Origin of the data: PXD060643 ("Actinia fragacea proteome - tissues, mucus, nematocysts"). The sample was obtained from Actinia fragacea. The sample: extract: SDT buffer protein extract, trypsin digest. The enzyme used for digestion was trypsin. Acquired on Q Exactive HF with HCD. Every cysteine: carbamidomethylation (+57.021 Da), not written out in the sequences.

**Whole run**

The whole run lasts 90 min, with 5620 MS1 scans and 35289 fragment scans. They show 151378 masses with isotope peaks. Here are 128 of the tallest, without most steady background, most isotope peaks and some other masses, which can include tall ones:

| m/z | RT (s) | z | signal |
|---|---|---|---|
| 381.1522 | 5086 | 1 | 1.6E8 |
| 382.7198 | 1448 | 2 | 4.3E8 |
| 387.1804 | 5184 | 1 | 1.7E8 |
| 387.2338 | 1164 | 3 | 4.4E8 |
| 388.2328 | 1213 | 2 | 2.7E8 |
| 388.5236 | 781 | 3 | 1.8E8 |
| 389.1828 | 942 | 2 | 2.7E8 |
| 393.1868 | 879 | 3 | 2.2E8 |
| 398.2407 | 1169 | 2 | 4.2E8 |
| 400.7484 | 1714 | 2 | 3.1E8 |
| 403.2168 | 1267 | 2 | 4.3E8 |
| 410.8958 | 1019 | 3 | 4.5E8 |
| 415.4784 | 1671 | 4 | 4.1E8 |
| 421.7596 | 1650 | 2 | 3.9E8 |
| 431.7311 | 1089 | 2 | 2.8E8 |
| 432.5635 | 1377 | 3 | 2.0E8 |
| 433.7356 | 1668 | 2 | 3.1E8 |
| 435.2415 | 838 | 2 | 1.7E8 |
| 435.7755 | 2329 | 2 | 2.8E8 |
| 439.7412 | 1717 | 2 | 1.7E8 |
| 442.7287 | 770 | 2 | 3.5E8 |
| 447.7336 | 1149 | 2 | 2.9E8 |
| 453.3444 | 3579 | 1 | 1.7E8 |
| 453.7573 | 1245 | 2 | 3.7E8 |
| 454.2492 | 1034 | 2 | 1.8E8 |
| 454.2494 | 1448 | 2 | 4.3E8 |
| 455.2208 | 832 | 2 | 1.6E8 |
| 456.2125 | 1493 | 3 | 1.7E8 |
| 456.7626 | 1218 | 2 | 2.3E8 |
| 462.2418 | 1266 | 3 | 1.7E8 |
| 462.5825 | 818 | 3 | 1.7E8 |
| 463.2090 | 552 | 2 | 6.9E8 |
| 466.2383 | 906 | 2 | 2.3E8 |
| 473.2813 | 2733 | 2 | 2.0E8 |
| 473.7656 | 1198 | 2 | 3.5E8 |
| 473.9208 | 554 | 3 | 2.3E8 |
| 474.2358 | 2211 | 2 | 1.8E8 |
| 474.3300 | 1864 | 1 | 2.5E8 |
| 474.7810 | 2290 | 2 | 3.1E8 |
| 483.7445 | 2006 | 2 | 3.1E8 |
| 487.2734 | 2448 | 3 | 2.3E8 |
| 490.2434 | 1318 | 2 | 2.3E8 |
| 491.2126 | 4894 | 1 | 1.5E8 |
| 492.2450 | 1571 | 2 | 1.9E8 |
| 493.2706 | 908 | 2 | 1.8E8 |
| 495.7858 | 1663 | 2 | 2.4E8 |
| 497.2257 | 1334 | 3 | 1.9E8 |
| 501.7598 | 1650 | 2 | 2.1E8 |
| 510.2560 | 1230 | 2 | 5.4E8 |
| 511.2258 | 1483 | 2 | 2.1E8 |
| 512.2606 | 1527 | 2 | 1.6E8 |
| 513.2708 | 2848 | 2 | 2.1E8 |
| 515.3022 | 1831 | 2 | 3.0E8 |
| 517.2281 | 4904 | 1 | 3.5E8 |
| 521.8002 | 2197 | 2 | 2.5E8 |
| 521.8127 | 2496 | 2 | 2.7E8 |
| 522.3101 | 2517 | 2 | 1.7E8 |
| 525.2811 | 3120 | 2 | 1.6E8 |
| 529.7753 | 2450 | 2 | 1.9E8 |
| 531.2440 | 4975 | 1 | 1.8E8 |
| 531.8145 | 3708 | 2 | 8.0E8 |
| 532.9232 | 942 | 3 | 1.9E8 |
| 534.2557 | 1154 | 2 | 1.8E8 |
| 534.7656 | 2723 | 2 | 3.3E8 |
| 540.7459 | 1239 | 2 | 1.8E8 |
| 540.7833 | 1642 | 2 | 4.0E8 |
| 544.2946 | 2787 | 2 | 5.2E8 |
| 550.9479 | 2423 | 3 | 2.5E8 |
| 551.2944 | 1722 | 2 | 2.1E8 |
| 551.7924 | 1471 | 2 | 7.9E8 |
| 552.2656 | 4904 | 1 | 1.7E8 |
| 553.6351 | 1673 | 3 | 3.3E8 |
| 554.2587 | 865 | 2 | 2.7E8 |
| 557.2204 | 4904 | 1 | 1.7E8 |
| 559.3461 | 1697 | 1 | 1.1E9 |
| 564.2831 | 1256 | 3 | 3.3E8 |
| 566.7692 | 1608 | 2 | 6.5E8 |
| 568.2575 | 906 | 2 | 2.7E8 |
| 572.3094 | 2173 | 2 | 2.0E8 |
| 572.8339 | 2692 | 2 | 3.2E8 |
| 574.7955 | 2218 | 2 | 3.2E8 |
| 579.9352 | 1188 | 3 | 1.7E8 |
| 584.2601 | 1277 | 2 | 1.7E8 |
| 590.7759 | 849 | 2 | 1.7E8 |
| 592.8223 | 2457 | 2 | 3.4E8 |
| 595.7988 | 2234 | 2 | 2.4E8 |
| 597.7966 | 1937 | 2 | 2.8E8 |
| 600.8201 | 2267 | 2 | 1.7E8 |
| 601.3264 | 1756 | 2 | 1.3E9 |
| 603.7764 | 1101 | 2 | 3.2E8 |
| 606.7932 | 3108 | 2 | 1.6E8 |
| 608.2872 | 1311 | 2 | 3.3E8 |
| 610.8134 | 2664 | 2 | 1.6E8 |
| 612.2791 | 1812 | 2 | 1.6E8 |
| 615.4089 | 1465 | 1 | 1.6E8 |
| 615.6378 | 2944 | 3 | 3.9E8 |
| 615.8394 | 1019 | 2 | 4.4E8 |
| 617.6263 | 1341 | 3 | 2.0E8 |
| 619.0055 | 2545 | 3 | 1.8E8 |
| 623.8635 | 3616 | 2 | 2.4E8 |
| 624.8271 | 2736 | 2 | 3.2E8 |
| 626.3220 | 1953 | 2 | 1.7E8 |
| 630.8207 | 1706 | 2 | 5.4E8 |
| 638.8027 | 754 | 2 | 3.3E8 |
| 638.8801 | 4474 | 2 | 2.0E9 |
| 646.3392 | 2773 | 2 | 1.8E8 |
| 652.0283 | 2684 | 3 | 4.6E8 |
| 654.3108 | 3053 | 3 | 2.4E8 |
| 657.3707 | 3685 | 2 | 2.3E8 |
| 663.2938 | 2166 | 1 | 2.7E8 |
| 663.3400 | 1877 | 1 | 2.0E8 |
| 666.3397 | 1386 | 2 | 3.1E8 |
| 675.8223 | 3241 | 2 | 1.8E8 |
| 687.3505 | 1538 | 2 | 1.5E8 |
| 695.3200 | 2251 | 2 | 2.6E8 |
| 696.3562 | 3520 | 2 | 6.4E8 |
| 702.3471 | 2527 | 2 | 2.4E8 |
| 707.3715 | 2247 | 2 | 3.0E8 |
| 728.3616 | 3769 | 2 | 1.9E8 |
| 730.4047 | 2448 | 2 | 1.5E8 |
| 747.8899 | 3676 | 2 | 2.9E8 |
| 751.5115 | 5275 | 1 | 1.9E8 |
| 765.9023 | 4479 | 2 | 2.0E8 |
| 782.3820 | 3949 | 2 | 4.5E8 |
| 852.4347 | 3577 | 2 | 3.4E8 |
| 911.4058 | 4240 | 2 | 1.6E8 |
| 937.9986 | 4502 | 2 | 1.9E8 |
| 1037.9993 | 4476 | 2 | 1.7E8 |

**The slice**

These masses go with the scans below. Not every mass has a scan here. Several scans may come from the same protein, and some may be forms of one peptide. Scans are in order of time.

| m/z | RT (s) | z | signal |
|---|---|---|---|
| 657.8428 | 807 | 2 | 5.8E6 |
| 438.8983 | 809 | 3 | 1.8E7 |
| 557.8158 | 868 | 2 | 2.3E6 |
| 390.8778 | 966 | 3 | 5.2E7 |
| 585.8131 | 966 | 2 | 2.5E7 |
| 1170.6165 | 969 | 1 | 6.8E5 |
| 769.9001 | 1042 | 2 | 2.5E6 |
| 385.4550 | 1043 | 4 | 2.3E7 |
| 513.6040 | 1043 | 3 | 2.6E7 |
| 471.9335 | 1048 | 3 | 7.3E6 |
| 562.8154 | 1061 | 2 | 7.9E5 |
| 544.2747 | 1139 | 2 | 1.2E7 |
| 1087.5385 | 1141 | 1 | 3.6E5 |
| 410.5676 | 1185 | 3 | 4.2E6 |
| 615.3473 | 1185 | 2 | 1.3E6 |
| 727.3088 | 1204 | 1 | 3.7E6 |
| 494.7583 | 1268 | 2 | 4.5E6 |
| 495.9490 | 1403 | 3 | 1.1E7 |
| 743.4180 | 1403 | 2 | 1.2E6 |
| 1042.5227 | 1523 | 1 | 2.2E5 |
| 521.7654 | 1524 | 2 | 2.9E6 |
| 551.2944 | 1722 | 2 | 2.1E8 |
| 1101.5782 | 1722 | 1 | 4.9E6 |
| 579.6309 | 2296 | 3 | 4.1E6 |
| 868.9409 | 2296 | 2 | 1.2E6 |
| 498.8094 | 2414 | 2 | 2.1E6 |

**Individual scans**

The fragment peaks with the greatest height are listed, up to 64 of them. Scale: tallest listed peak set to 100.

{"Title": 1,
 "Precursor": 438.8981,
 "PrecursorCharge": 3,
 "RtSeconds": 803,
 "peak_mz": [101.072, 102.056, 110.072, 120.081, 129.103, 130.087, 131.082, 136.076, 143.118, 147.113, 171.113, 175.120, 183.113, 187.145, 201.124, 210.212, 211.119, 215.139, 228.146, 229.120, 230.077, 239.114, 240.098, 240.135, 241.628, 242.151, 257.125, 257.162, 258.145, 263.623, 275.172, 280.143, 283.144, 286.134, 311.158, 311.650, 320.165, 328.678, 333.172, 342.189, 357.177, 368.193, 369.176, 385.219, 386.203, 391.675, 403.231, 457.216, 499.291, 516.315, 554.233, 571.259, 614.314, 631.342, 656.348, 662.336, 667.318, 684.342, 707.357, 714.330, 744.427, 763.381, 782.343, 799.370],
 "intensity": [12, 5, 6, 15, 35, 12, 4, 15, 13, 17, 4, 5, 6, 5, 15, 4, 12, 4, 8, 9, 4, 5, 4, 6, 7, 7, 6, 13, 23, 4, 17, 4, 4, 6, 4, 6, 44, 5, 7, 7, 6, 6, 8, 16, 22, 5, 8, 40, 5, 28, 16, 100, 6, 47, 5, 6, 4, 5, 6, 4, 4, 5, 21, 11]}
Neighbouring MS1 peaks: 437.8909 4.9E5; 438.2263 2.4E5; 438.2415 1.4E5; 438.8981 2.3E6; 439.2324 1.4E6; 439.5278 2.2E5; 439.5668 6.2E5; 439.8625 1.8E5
Possible peptides:
1) ARNDNLDLQQK (prob. 0.99)
Source protein: Major antigen-like (LOC116302485, A0A6P8ILG1, Actinia tenebrosa)
Annotated peaks: 147.113 is y1, 275.172 is y2, 403.231 is y3, 516.315 is y4, 631.342 is y5, 744.427 is y6, 228.146 is b2, 342.189 is b3, 457.216 is b4, 571.259 is b5, 286.134 is b5²⁺, 684.342 is b6, 799.370 is b7, 129.103 is y1-H2O, 130.087 is y1-NH3, 257.162 is y2-H2O, 258.145 is y2-NH3, 385.219 is y3-H2O, 386.203 is y3-NH3, 499.291 is y4-NH3, 614.314 is y5-NH3, 211.119 is b2-NH3, 554.233 is b5-NH3, 667.318 is b6-NH3, 782.343 is b7-NH3, 391.675 is b7-NH3²⁺, 656.348 is a6, 201.124 is int. LD-CO, 229.120 is int. LD, 230.077 is int. ND, 242.151 is int. LQ, 257.125 is int. QQ, 357.177 is int. DLQ, 101.072 is imm. Q

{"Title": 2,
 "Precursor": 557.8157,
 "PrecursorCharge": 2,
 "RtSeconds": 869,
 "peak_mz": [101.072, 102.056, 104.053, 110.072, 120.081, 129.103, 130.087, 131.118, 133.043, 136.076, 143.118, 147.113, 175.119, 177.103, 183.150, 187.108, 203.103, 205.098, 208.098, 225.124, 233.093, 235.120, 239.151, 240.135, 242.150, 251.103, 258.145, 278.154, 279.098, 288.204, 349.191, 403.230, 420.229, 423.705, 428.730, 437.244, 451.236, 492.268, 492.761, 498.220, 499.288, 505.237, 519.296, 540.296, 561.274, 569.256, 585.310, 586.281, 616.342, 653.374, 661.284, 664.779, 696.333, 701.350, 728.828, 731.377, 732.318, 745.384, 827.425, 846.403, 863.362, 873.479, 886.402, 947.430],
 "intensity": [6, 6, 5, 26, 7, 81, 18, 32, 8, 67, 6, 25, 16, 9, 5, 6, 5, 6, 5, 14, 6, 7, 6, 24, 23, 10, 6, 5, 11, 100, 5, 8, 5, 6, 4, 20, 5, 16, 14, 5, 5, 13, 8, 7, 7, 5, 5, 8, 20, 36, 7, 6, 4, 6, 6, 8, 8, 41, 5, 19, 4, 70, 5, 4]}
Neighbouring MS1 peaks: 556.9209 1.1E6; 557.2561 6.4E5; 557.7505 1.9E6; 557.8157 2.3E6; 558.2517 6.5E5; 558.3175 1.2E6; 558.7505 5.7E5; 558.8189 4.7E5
Possible peptides:
1) LQKENVDLR (prob. 0.99)
Source protein: Major antigen-like (LOC116302485, A0A6P8ILG1, Actinia tenebrosa)
Annotated peaks: 175.119 is y1, 288.204 is y2, 403.230 is y3, 616.342 is y5, 745.384 is y6, 873.479 is y7, 437.244 is y7²⁺, 242.150 is b2, 499.288 is b4, 827.425 is b7, 428.730 is y7-NH3²⁺, 492.268 is y8-H2O²⁺, 492.761 is y8-NH3²⁺, 225.124 is b2-NH3, 101.072 is imm. Q, 102.056 is imm. E

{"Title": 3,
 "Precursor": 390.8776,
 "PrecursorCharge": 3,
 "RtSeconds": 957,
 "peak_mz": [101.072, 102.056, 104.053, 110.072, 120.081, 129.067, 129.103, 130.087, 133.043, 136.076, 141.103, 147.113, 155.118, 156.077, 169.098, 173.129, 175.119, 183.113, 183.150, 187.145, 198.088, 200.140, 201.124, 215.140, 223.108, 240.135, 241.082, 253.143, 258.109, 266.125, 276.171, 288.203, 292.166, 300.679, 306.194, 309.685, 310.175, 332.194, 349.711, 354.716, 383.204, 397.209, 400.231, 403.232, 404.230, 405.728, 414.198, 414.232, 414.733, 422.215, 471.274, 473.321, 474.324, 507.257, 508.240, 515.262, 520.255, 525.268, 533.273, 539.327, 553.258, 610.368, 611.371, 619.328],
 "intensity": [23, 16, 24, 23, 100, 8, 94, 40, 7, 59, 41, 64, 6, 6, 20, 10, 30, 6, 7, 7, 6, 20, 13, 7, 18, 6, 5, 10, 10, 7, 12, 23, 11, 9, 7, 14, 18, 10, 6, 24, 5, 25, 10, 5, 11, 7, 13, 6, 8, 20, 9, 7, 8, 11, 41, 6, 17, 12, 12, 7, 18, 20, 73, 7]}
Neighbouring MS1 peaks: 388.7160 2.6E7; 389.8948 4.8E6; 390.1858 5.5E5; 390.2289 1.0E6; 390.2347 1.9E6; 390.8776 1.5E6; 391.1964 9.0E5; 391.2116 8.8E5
Possible peptides:
1) FKQELQSYK (prob. 0.99)
Source protein: Major antigen-like (LOC116302485, A0A6P8ILG1, Actinia tenebrosa)
Annotated peaks: 147.113 is y1, 310.175 is y2, 397.209 is y3, 525.268 is y4, 276.171 is b2, 404.230 is b3, 533.273 is b4, 129.103 is y1-H2O, 130.087 is y1-NH3, 292.166 is y2-H2O, 507.257 is y4-H2O, 508.240 is y4-NH3, 515.262 is b4-H2O, 101.072 is imm. Q, 102.056 is imm. E, 120.081 is imm. F, 136.076 is imm. Y

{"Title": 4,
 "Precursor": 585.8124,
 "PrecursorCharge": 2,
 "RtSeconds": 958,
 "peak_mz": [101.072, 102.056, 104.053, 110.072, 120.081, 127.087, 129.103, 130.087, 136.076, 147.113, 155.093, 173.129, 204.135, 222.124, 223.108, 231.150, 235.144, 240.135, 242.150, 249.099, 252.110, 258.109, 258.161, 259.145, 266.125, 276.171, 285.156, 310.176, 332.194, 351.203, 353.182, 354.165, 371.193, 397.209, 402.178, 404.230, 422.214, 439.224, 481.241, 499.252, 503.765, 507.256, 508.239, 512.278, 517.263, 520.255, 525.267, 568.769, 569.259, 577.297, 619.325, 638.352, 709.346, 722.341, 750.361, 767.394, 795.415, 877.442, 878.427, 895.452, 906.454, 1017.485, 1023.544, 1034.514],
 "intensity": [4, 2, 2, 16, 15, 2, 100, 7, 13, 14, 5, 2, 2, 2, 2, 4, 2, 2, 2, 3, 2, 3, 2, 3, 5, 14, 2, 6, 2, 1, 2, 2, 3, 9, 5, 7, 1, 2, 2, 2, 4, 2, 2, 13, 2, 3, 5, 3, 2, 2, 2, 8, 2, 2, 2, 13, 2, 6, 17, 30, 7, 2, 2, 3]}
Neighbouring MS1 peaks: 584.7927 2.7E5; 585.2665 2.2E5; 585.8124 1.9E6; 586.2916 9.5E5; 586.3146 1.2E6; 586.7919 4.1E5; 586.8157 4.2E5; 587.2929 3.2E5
The same neutral mass as scan 3, in a different charge state and at about the same time. Shared peaks include that scan's b2, b3, y1, y2, y3 and y4.
Possible peptides:
1) FKQELQSYK (prob. 0.99)
Source protein: Major antigen-like (LOC116302485, A0A6P8ILG1, Actinia tenebrosa)
Annotated peaks: 147.113 is y1, 310.176 is y2, 397.209 is y3, 525.267 is y4, 638.352 is y5, 767.394 is y6, 895.452 is y7, 1023.544 is y8, 512.278 is y8²⁺, 276.171 is b2, 404.230 is b3, 129.103 is y1-H2O, 130.087 is y1-NH3, 507.256 is y4-H2O, 508.239 is y4-NH3, 750.361 is y6-NH3, 877.442 is y7-H2O, 878.427 is y7-NH3, 439.224 is y7-H2O²⁺, 503.765 is y8-NH3²⁺, 258.161 is b2-H2O, 259.145 is b2-NH3, 577.297 is precursor-NH3²⁺, 242.150 is int. LQ, 258.109 is int. QE, 353.182 is int. QEL-H2O, 371.193 is int. QEL, 499.252 is int. QELQ, 101.072 is imm. Q, 102.056 is imm. E, 120.081 is imm. F, 136.076 is imm. Y

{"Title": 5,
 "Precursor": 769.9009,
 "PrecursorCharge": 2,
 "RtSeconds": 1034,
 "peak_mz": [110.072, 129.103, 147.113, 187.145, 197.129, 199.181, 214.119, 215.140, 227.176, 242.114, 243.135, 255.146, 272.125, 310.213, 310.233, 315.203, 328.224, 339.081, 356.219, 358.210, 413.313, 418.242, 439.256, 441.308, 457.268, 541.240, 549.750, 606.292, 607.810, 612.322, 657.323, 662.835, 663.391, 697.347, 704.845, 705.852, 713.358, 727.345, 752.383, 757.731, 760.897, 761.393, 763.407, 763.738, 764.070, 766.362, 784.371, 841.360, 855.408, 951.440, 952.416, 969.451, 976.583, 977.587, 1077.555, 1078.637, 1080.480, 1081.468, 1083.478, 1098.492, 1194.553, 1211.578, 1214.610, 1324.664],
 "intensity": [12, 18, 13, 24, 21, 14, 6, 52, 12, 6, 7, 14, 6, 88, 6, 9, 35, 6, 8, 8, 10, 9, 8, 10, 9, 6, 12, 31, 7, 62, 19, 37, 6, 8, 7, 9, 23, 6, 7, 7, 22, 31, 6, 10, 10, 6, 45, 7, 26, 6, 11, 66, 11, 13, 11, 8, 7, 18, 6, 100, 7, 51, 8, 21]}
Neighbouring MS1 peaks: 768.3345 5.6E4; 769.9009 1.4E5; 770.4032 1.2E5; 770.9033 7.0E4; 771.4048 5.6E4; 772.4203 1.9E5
Possible peptides:
1) LTIIENAGDGHRDK (prob. 0.99)
Source protein: Major antigen-like (LOC116302485, A0A6P8ILG1, Actinia tenebrosa)
Annotated peaks: 147.113 is y1, 418.242 is y3, 612.322 is y5, 727.345 is y6, 784.371 is y7, 855.408 is y8, 969.451 is y9, 1098.492 is y10, 549.750 is y10²⁺, 1211.578 is y11, 606.292 is y11²⁺, 1324.664 is y12, 662.835 is y12²⁺, 713.358 is y13²⁺, 215.140 is b2, 328.224 is b3, 441.308 is b4, 129.103 is y1-H2O, 766.362 is y7-H2O, 951.440 is y9-H2O, 952.416 is y9-NH3, 1080.480 is y10-H2O, 1081.468 is y10-NH3, 541.240 is y10-NH3²⁺, 1194.553 is y11-NH3, 704.845 is y13-NH3²⁺, 197.129 is b2-H2O, 310.213 is b3-H2O, 187.145 is a2, 413.313 is a4, 760.897 is precursor-H2O²⁺, 761.393 is precursor-NH3²⁺, 199.181 is int. II-CO, 227.176 is int. II, 243.135 is int. IE, 356.219 is int. IIE, 457.268 is int. TIIE, 110.072 is imm. H

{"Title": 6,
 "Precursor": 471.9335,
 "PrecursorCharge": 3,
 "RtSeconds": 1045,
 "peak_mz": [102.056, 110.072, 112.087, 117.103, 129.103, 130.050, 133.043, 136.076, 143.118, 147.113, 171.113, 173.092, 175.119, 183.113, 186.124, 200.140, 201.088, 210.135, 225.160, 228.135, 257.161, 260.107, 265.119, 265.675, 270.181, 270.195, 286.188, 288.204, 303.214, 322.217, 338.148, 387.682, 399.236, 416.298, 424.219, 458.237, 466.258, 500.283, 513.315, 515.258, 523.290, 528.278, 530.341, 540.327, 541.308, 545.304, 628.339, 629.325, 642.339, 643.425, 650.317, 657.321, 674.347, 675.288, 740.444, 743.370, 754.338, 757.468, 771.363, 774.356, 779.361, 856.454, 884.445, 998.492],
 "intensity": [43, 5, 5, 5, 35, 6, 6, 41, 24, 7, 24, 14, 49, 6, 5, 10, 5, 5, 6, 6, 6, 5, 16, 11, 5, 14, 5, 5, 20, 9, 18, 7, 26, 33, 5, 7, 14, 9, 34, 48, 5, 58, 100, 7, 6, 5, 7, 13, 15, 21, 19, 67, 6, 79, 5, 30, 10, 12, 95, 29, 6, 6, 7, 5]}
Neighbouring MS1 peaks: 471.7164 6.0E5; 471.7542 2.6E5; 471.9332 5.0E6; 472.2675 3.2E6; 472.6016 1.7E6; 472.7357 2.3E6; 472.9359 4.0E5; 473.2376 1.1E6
Possible peptides:
1) RLEEENINLKR (prob. 0.99)
Source protein: Major antigen-like (LOC116302485, A0A6P8ILG1, Actinia tenebrosa)
Annotated peaks: 175.119 is y1, 303.214 is y2, 416.298 is y3, 530.341 is y4, 265.675 is y4²⁺, 643.425 is y5, 322.217 is y5²⁺, 757.468 is y6, 270.195 is b2, 399.236 is b3, 528.278 is b4, 657.321 is b5, 771.363 is b6, 884.445 is b7, 998.492 is b8, 286.188 is y2-NH3, 200.140 is y3-NH3²⁺, 513.315 is y4-NH3, 257.161 is y4-NH3²⁺, 740.444 is y6-NH3, 754.338 is b6-NH3, 500.283 is a4, 629.325 is a5, 743.370 is a6, 856.454 is a7, 466.258 is precursor-NH3³⁺, 228.135 is int. NI, 102.056 is imm. E, 112.087 is imm. R-NH3

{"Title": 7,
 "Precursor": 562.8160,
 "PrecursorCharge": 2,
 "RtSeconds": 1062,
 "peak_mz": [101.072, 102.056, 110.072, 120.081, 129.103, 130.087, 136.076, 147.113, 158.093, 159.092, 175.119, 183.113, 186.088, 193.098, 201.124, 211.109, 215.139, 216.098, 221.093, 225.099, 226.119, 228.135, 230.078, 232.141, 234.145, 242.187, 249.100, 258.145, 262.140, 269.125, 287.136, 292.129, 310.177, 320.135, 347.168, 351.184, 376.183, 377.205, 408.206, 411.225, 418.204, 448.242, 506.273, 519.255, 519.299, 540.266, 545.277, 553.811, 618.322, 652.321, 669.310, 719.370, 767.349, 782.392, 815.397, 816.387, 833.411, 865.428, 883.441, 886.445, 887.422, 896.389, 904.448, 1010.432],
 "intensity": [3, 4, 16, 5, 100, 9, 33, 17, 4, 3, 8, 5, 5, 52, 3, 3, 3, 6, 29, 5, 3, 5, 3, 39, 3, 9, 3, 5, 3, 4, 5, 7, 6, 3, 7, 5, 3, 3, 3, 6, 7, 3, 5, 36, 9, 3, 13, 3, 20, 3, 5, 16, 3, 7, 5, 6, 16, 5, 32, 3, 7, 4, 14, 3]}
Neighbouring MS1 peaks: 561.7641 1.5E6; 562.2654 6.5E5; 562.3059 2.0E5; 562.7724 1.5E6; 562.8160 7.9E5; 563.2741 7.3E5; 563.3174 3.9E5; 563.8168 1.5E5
Possible peptides:
1) LKTLEETYK (prob. 0.99)
Source protein: Major antigen-like (LOC116302485, A0A6P8ILG1, Actinia tenebrosa)
Annotated peaks: 147.113 is y1, 310.177 is y2, 411.225 is y3, 540.266 is y4, 669.310 is y5, 782.392 is y6, 883.441 is y7, 506.273 is y8²⁺, 242.187 is b2, 129.103 is y1-H2O, 130.087 is y1-NH3, 865.428 is y7-H2O, 553.811 is precursor-H2O²⁺, 102.056 is imm. E, 136.076 is imm. Y

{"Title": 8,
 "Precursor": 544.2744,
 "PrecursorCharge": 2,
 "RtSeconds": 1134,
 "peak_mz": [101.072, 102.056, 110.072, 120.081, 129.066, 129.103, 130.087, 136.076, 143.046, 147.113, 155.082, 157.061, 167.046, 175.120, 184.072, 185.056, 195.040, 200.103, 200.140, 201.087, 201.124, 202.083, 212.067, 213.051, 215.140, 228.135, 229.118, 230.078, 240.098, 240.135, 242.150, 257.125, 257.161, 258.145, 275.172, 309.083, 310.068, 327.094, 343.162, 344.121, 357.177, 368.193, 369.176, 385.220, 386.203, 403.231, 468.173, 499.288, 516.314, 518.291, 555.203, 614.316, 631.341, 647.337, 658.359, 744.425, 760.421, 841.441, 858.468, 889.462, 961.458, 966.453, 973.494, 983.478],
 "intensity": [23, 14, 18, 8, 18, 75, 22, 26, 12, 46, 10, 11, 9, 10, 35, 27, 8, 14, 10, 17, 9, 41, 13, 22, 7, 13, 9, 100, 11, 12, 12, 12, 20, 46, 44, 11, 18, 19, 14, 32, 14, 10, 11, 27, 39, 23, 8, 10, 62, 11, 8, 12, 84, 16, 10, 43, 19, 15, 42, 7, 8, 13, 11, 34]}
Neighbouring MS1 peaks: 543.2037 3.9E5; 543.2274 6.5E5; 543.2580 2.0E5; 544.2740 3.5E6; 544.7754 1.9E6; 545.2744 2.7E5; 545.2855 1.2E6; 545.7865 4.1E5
Compared with scan 1, this peptide measures about 227.14 Da lighter. Recurring here: scan 1's y1, y2, y3, y4, y5 and y6. Shifted by that mass: scan 1's b4 to 230.078 (b2 here), b5 to 344.121 (b3 here).
Possible peptides:
1) NDNLDLQQK (prob. 0.99)
Source protein: Major antigen-like (LOC116302485, A0A6P8ILG1, Actinia tenebrosa)
Annotated peaks: 147.113 is y1, 275.172 is y2, 403.231 is y3, 516.314 is y4, 631.341 is y5, 744.425 is y6, 858.468 is y7, 973.494 is y8, 230.078 is b2, 344.121 is b3, 129.103 is y1-H2O, 130.087 is y1-NH3, 257.161 is y2-H2O, 258.145 is y2-NH3, 385.220 is y3-H2O, 386.203 is y3-NH3, 499.288 is y4-NH3, 614.316 is y5-NH3, 841.441 is y7-NH3, 212.067 is b2-H2O, 213.051 is b2-NH3, 327.094 is b3-NH3, 555.203 is b5-NH3, 202.083 is a2, 200.140 is int. NL-CO, 201.124 is int. LD-CO, 228.135 is int. NL, 229.118 is int. LD, 242.150 is int. LQ, 257.125 is int. QQ, 343.162 is int. DNL, 357.177 is int. DLQ, 101.072 is imm. Q

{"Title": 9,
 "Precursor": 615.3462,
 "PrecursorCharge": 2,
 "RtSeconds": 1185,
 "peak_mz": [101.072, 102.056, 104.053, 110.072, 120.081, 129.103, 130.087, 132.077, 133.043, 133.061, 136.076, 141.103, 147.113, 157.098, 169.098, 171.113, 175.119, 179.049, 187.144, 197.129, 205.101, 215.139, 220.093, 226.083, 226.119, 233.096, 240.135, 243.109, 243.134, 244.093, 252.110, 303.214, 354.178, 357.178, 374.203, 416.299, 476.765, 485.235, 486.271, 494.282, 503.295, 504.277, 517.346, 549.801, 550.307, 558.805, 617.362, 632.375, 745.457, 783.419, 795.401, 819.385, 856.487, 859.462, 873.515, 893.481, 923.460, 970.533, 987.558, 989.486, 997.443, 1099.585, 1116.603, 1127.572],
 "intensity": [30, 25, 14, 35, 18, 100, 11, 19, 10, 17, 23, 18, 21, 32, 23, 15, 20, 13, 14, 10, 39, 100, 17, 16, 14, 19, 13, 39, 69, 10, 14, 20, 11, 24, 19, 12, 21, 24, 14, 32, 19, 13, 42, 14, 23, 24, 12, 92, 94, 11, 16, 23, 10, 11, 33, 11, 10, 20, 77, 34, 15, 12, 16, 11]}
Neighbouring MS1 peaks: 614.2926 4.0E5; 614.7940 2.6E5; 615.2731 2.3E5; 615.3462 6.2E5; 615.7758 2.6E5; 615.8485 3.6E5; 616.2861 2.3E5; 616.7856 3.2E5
Possible peptides:
1) LENQIDTLRK (prob. 0.99)
Source protein: Major antigen-like (LOC116302485, A0A6P8ILG1, Actinia tenebrosa)
Annotated peaks: 147.113 is y1, 303.214 is y2, 416.299 is y3, 517.346 is y4, 632.375 is y5, 745.457 is y6, 873.515 is y7, 987.558 is y8, 494.282 is y8²⁺, 1116.603 is y9, 558.805 is y9²⁺, 243.134 is b2, 357.178 is b3, 485.235 is b4, 129.103 is y1-H2O, 130.087 is y1-NH3, 856.487 is y7-NH3, 970.533 is y8-NH3, 1099.585 is y9-NH3, 549.801 is y9-H2O²⁺, 215.139 is a2, 226.083 is int. EN-H2O, 243.109 is int. NQ, 244.093 is int. EN, 486.271 is int. DTLR, 101.072 is imm. Q, 102.056 is imm. E

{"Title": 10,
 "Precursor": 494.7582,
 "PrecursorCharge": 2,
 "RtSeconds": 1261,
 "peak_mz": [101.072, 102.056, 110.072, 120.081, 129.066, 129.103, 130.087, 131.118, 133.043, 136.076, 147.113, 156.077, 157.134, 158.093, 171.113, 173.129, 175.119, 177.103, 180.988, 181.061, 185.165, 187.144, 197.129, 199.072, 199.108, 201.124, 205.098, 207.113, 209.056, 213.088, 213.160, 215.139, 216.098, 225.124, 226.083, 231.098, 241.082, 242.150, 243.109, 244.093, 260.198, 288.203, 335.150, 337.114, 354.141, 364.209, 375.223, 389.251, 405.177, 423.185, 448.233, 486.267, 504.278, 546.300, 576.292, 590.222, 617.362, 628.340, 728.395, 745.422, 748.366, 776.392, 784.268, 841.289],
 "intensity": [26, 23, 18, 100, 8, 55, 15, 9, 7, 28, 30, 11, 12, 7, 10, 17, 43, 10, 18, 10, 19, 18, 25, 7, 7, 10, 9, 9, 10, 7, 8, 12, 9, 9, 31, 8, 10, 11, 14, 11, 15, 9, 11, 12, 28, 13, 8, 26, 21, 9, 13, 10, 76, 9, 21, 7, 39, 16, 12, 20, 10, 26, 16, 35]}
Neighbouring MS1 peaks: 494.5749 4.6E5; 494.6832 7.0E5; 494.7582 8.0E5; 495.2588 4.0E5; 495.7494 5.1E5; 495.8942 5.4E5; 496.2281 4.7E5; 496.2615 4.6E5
Possible peptides:
1) ENQIDTLR (prob. 0.99)
Source protein: Major antigen-like (LOC116302485, A0A6P8ILG1, Actinia tenebrosa)
Annotated peaks: 175.119 is y1, 288.203 is y2, 389.251 is y3, 504.278 is y4, 617.362 is y5, 745.422 is y6, 244.093 is b2, 158.093 is y1-NH3, 486.267 is y4-H2O, 728.395 is y6-NH3, 364.209 is y6-H2O²⁺, 226.083 is b2-H2O, 354.141 is b3-H2O, 102.056 is a1, 216.098 is a2, 101.072 is imm. Q

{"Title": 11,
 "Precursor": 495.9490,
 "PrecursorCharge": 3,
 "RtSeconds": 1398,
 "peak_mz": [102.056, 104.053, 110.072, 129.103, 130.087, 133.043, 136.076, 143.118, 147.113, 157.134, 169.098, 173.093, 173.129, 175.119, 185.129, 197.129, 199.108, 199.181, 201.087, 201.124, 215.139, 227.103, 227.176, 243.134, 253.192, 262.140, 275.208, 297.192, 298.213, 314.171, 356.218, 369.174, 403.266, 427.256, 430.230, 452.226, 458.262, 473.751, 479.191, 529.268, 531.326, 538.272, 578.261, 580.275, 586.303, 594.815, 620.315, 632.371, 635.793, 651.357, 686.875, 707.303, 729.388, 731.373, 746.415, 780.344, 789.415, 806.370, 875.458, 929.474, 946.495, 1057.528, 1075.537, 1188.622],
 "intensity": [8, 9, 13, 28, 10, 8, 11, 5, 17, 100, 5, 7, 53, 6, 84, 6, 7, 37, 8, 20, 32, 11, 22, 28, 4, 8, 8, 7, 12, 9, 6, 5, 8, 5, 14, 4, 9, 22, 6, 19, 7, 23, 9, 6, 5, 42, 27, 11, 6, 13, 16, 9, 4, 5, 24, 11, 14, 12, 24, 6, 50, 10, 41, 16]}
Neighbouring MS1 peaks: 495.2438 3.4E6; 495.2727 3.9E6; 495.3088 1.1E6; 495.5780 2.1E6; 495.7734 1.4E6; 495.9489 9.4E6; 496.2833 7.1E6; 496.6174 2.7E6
Possible peptides:
1) IAILEAENTQQKK (prob. 0.99)
Source protein: Major antigen-like (LOC116302485, A0A6P8ILG1, Actinia tenebrosa)
Annotated peaks: 147.113 is y1, 275.208 is y2, 403.266 is y3, 531.326 is y4, 632.371 is y5, 746.415 is y6, 875.458 is y7, 946.495 is y8, 473.751 is y8²⁺, 1075.537 is y9, 538.272 is y9²⁺, 1188.622 is y10, 594.815 is y10²⁺, 651.357 is y11²⁺, 686.875 is y12²⁺, 185.129 is b2, 298.213 is b3, 129.103 is y1-H2O, 130.087 is y1-NH3, 729.388 is y6-NH3, 929.474 is y8-NH3, 1057.528 is y9-H2O, 529.268 is y9-H2O²⁺, 586.303 is y10-NH3²⁺, 157.134 is a2, 173.093 is int. EA-CO, 199.181 is int. IL-CO, 201.087 is int. EA, 215.139 is int. LE-CO, 227.176 is int. IL, 243.134 is int. LE, 314.171 is int. LEA, 356.218 is int. ILE, 427.256 is int. AILE, 102.056 is imm. E

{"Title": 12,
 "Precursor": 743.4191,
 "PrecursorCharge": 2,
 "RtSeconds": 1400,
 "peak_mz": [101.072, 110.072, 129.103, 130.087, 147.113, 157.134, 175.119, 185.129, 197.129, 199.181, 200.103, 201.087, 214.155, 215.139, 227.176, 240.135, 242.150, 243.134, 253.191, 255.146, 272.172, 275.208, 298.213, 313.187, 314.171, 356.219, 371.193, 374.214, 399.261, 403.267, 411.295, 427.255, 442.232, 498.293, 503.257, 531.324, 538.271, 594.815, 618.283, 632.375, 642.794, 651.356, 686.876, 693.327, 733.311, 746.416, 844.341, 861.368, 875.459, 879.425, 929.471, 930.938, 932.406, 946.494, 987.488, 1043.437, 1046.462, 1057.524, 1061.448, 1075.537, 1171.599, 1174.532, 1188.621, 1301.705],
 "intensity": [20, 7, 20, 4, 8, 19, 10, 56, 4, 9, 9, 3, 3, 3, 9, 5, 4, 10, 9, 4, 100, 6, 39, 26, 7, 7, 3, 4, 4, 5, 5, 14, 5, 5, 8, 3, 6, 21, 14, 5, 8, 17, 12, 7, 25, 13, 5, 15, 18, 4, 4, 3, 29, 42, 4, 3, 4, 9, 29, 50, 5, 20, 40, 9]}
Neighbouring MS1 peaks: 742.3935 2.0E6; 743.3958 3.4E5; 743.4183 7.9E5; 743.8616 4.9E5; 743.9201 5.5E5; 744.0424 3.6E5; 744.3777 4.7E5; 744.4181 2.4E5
The same neutral mass as scan 11, at another charge and at about the same time. Shared peaks include that scan's y7, y8, y9, y9²⁺, y10, y10²⁺, y11²⁺ and y12²⁺.
Possible peptides:
1) IAILEAENTQQKK (prob. 0.99)
Source protein: Major antigen-like (LOC116302485, A0A6P8ILG1, Actinia tenebrosa)
Annotated peaks: 147.113 is y1, 275.208 is y2, 403.267 is y3, 531.324 is y4, 632.375 is y5, 746.416 is y6, 875.459 is y7, 946.494 is y8, 1075.537 is y9, 538.271 is y9²⁺, 1188.621 is y10, 594.815 is y10²⁺, 1301.705 is y11, 651.356 is y11²⁺, 686.876 is y12²⁺, 185.129 is b2, 298.213 is b3, 411.295 is b4, 129.103 is y1-H2O, 130.087 is y1-NH3, 929.471 is y8-NH3, 1057.524 is y9-H2O, 1171.599 is y10-NH3, 157.134 is a2, 199.181 is int. IL-CO, 201.087 is int. EA, 215.139 is int. LE-CO, 227.176 is int. IL, 243.134 is int. LE, 314.171 is int. LEA, 356.219 is int. ILE, 427.255 is int. AILE, 101.072 is imm. Q

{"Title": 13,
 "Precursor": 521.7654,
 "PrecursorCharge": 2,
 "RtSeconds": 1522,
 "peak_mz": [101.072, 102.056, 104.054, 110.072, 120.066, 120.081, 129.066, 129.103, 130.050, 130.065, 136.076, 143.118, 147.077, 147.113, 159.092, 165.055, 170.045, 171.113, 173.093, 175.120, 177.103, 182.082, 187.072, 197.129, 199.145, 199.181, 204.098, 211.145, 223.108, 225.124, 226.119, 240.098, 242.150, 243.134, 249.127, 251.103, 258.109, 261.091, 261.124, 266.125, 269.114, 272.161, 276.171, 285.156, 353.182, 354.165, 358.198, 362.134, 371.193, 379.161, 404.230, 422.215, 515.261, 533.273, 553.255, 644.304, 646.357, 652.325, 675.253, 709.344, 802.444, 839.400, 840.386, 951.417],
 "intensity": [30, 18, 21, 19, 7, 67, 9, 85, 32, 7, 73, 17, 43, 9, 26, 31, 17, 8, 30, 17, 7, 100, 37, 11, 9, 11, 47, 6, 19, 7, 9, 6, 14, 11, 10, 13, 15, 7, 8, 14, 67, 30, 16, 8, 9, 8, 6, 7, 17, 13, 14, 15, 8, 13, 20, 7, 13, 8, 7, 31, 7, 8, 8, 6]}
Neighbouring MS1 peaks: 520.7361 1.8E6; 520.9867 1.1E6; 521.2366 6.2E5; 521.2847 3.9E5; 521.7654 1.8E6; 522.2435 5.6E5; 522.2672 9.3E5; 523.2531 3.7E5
Compared with scan 4, this peptide measures about 128.09 Da lighter. Recurring here: scan 4's b2 and b3. Shifted by that mass: that scan's y2 to 182.082 (y1 here), y3 to 269.114 (y2 here).
Possible peptides:
1) FKQELQSY (prob. 0.99)
Source protein: Major antigen-like (LOC116302485, A0A6P8ILG1, Actinia tenebrosa)
Annotated peaks: 182.082 is y1, 269.114 is y2, 276.171 is b2, 404.230 is b3, 533.273 is b4, 646.357 is b5, 251.103 is y2-H2O, 379.161 is y3-H2O, 515.261 is b4-H2O, 353.182 is int. QEL-H2O, 371.193 is int. QEL, 101.072 is imm. Q, 102.056 is imm. E, 120.081 is imm. F, 136.076 is imm. Y

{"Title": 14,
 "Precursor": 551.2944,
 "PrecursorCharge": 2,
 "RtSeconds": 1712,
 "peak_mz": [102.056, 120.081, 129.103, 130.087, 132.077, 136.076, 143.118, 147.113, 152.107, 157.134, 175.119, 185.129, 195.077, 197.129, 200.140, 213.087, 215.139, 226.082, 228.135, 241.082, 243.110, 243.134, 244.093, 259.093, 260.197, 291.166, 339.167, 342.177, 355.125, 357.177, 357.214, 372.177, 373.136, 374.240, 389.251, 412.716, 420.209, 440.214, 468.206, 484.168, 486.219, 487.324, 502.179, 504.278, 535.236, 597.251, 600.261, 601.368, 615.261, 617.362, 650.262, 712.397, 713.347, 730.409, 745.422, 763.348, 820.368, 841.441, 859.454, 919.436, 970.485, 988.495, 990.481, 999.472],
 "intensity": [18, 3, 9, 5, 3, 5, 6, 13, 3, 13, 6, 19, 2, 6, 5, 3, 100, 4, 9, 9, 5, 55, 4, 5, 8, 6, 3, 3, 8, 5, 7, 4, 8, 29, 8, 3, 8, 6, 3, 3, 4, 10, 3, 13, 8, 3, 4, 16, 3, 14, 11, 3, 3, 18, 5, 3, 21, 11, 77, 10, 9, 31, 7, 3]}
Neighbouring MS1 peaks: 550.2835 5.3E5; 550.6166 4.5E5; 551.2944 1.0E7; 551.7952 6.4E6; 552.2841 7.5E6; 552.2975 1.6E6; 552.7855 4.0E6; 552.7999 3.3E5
Possible peptides:
1) LEEENINLK (prob. 0.99)
Source protein: Major antigen-like (LOC116302485, A0A6P8ILG1, Actinia tenebrosa)
Annotated peaks: 147.113 is y1, 260.197 is y2, 374.240 is y3, 487.324 is y4, 601.368 is y5, 730.409 is y6, 859.454 is y7, 988.495 is y8, 243.134 is b2, 372.177 is b3, 615.261 is b5, 129.103 is y1-H2O, 130.087 is y1-NH3, 357.214 is y3-NH3, 712.397 is y6-H2O, 841.441 is y7-H2O, 970.485 is y8-H2O, 597.251 is b5-H2O, 215.139 is a2, 200.140 is int. NI-CO, 226.082 is int. EN-H2O, 228.135 is int. NI, 241.082 is int. EE-H2O, 244.093 is int. EN, 259.093 is int. EE, 339.167 is int. ENI-H2O, 342.177 is int. NIN, 355.125 is int. EEN-H2O, 357.177 is int. ENI, 373.136 is int. EEN, 486.219 is int. EENI, 502.179 is int. EEEN, 102.056 is imm. E

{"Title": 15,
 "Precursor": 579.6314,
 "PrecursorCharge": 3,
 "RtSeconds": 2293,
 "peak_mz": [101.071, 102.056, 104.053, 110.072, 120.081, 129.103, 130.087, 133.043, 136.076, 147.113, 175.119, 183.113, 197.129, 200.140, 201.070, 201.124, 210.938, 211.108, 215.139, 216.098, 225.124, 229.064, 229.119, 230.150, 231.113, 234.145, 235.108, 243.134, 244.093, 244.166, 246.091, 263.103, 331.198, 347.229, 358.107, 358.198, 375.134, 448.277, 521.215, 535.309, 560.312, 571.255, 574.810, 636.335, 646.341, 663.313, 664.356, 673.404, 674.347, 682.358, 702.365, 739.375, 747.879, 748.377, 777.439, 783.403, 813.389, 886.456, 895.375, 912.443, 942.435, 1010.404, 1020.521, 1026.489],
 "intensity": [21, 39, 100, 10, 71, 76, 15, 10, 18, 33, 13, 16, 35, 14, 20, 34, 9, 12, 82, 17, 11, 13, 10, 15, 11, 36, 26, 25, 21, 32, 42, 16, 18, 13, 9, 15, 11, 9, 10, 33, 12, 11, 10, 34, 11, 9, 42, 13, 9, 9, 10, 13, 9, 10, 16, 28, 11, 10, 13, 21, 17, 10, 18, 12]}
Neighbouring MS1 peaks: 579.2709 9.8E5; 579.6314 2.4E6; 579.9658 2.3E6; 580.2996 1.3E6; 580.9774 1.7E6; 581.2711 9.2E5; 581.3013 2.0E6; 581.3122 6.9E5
Possible peptides:
1) ELMNTKNELESTLSK (prob. 0.99)
Source protein: Major antigen-like (LOC116302485, A0A6P8ILG1, Actinia tenebrosa)
Annotated peaks: 147.113 is y1, 234.145 is y2, 347.229 is y3, 448.277 is y4, 535.309 is y5, 664.356 is y6, 777.439 is y7, 1020.521 is y9, 574.810 is y10²⁺, 682.358 is y12²⁺, 747.879 is y13²⁺, 243.134 is b2, 129.103 is y1-H2O, 130.087 is y1-NH3, 646.341 is y6-H2O, 225.124 is b2-H2O, 571.255 is b5-H2O, 813.389 is b7-H2O, 942.435 is b8-H2O, 102.056 is a1, 215.139 is a2, 183.113 is int. LS-H2O, 201.124 is int. LS, 216.098 is int. NT, 230.150 is int. TK, 244.093 is int. NE, 246.091 is int. MN, 104.053 is imm. M, 748.377 is y13²⁺ isotope

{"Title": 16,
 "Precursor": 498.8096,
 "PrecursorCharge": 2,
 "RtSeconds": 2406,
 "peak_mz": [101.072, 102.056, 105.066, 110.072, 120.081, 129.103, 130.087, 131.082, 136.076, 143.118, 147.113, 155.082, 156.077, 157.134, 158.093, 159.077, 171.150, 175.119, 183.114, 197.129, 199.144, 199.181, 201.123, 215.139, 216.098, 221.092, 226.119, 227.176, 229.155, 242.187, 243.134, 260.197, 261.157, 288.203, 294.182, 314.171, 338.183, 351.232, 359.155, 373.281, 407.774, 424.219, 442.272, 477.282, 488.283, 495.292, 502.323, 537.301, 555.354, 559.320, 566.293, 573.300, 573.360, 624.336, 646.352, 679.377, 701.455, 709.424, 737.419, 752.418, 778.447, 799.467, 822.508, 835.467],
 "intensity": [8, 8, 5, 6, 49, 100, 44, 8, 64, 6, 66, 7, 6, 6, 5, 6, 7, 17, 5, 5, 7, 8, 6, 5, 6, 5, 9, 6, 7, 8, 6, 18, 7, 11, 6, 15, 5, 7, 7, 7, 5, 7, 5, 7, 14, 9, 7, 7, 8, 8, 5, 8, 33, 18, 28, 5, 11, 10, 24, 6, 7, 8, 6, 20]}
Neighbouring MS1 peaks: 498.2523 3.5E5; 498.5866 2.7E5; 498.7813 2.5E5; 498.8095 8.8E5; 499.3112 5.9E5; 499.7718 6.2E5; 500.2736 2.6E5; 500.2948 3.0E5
Possible peptides:
1) [-17.0265]-QALKAELLK (prob. 0.99)
Source protein: Major antigen-like (LOC116302485, A0A6P8ILG1, Actinia tenebrosa)
Annotated peaks: 147.113 is y1, 260.197 is y2, 373.281 is y3, 502.323 is y4, 573.360 is y5, 701.455 is y6, 351.232 is y6²⁺, 407.774 is y7²⁺, 495.292 is b5, 624.336 is b6, 737.419 is b7, 129.103 is y1-H2O, 130.087 is y1-NH3, 242.187 is y2-H2O, 555.354 is y5-H2O, 477.282 is b5-H2O, 155.082 is a2, 709.424 is a7, 314.171 is int. AEL, 101.072 is imm. Q, 102.056 is imm. E

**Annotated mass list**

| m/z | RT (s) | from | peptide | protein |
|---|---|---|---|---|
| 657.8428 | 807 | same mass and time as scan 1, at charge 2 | ARNDNLDLQQK | Major antigen-like (A0A6P8ILG1) |
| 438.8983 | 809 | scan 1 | ARNDNLDLQQK | Major antigen-like (A0A6P8ILG1) |
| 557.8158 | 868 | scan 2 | LQKENVDLR | Major antigen-like (A0A6P8ILG1) |
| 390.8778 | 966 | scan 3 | FKQELQSYK | Major antigen-like (A0A6P8ILG1) |
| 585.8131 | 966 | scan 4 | FKQELQSYK | Major antigen-like (A0A6P8ILG1) |
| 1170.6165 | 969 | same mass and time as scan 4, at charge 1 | FKQELQSYK | Major antigen-like (A0A6P8ILG1) |
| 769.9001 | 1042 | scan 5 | LTIIENAGDGHRDK | Major antigen-like (A0A6P8ILG1) |
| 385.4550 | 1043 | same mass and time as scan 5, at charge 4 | LTIIENAGDGHRDK | Major antigen-like (A0A6P8ILG1) |
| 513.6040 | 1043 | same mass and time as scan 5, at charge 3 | LTIIENAGDGHRDK | Major antigen-like (A0A6P8ILG1) |
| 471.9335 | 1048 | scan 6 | RLEEENINLKR | Major antigen-like (A0A6P8ILG1) |
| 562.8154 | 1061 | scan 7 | LKTLEETYK | Major antigen-like (A0A6P8ILG1) |
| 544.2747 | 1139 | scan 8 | NDNLDLQQK | Major antigen-like (A0A6P8ILG1) |
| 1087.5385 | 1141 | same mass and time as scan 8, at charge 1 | NDNLDLQQK | Major antigen-like (A0A6P8ILG1) |
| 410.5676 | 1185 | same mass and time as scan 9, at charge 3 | LENQIDTLRK | Major antigen-like (A0A6P8ILG1) |
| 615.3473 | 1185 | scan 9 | LENQIDTLRK | Major antigen-like (A0A6P8ILG1) |
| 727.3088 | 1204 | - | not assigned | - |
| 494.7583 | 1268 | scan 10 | ENQIDTLR | Major antigen-like (A0A6P8ILG1) |
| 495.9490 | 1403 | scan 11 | IAILEAENTQQKK | Major antigen-like (A0A6P8ILG1) |
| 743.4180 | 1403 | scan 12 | IAILEAENTQQKK | Major antigen-like (A0A6P8ILG1) |
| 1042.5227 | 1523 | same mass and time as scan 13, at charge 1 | FKQELQSY | Major antigen-like (A0A6P8ILG1) |
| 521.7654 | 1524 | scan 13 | FKQELQSY | Major antigen-like (A0A6P8ILG1) |
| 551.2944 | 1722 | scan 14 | LEEENINLK | Major antigen-like (A0A6P8ILG1) |
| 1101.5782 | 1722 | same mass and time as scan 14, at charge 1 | LEEENINLK | Major antigen-like (A0A6P8ILG1) |
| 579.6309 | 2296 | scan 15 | ELMNTKNELESTLSK | Major antigen-like (A0A6P8ILG1) |
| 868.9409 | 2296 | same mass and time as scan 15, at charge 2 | ELMNTKNELESTLSK | Major antigen-like (A0A6P8ILG1) |
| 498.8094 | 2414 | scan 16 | [-17.0265]-QALKAELLK | Major antigen-like (A0A6P8ILG1) |

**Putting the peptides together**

- Scans 1, 2, 3, 4, 5, 6, 7, 8, 9, 10, 11, 12, 13, 14, 15 and 16: 14 peptides of Major antigen-like (LOC116302485, A0A6P8ILG1, Actinia tenebrosa). These scans cover residues 953-962, 985-997, 1173-1196, 1247-1255, 1268-1276, 1301-1309, 1345-1355, 1566-1579 and 1582-1592 of its 2835 residues.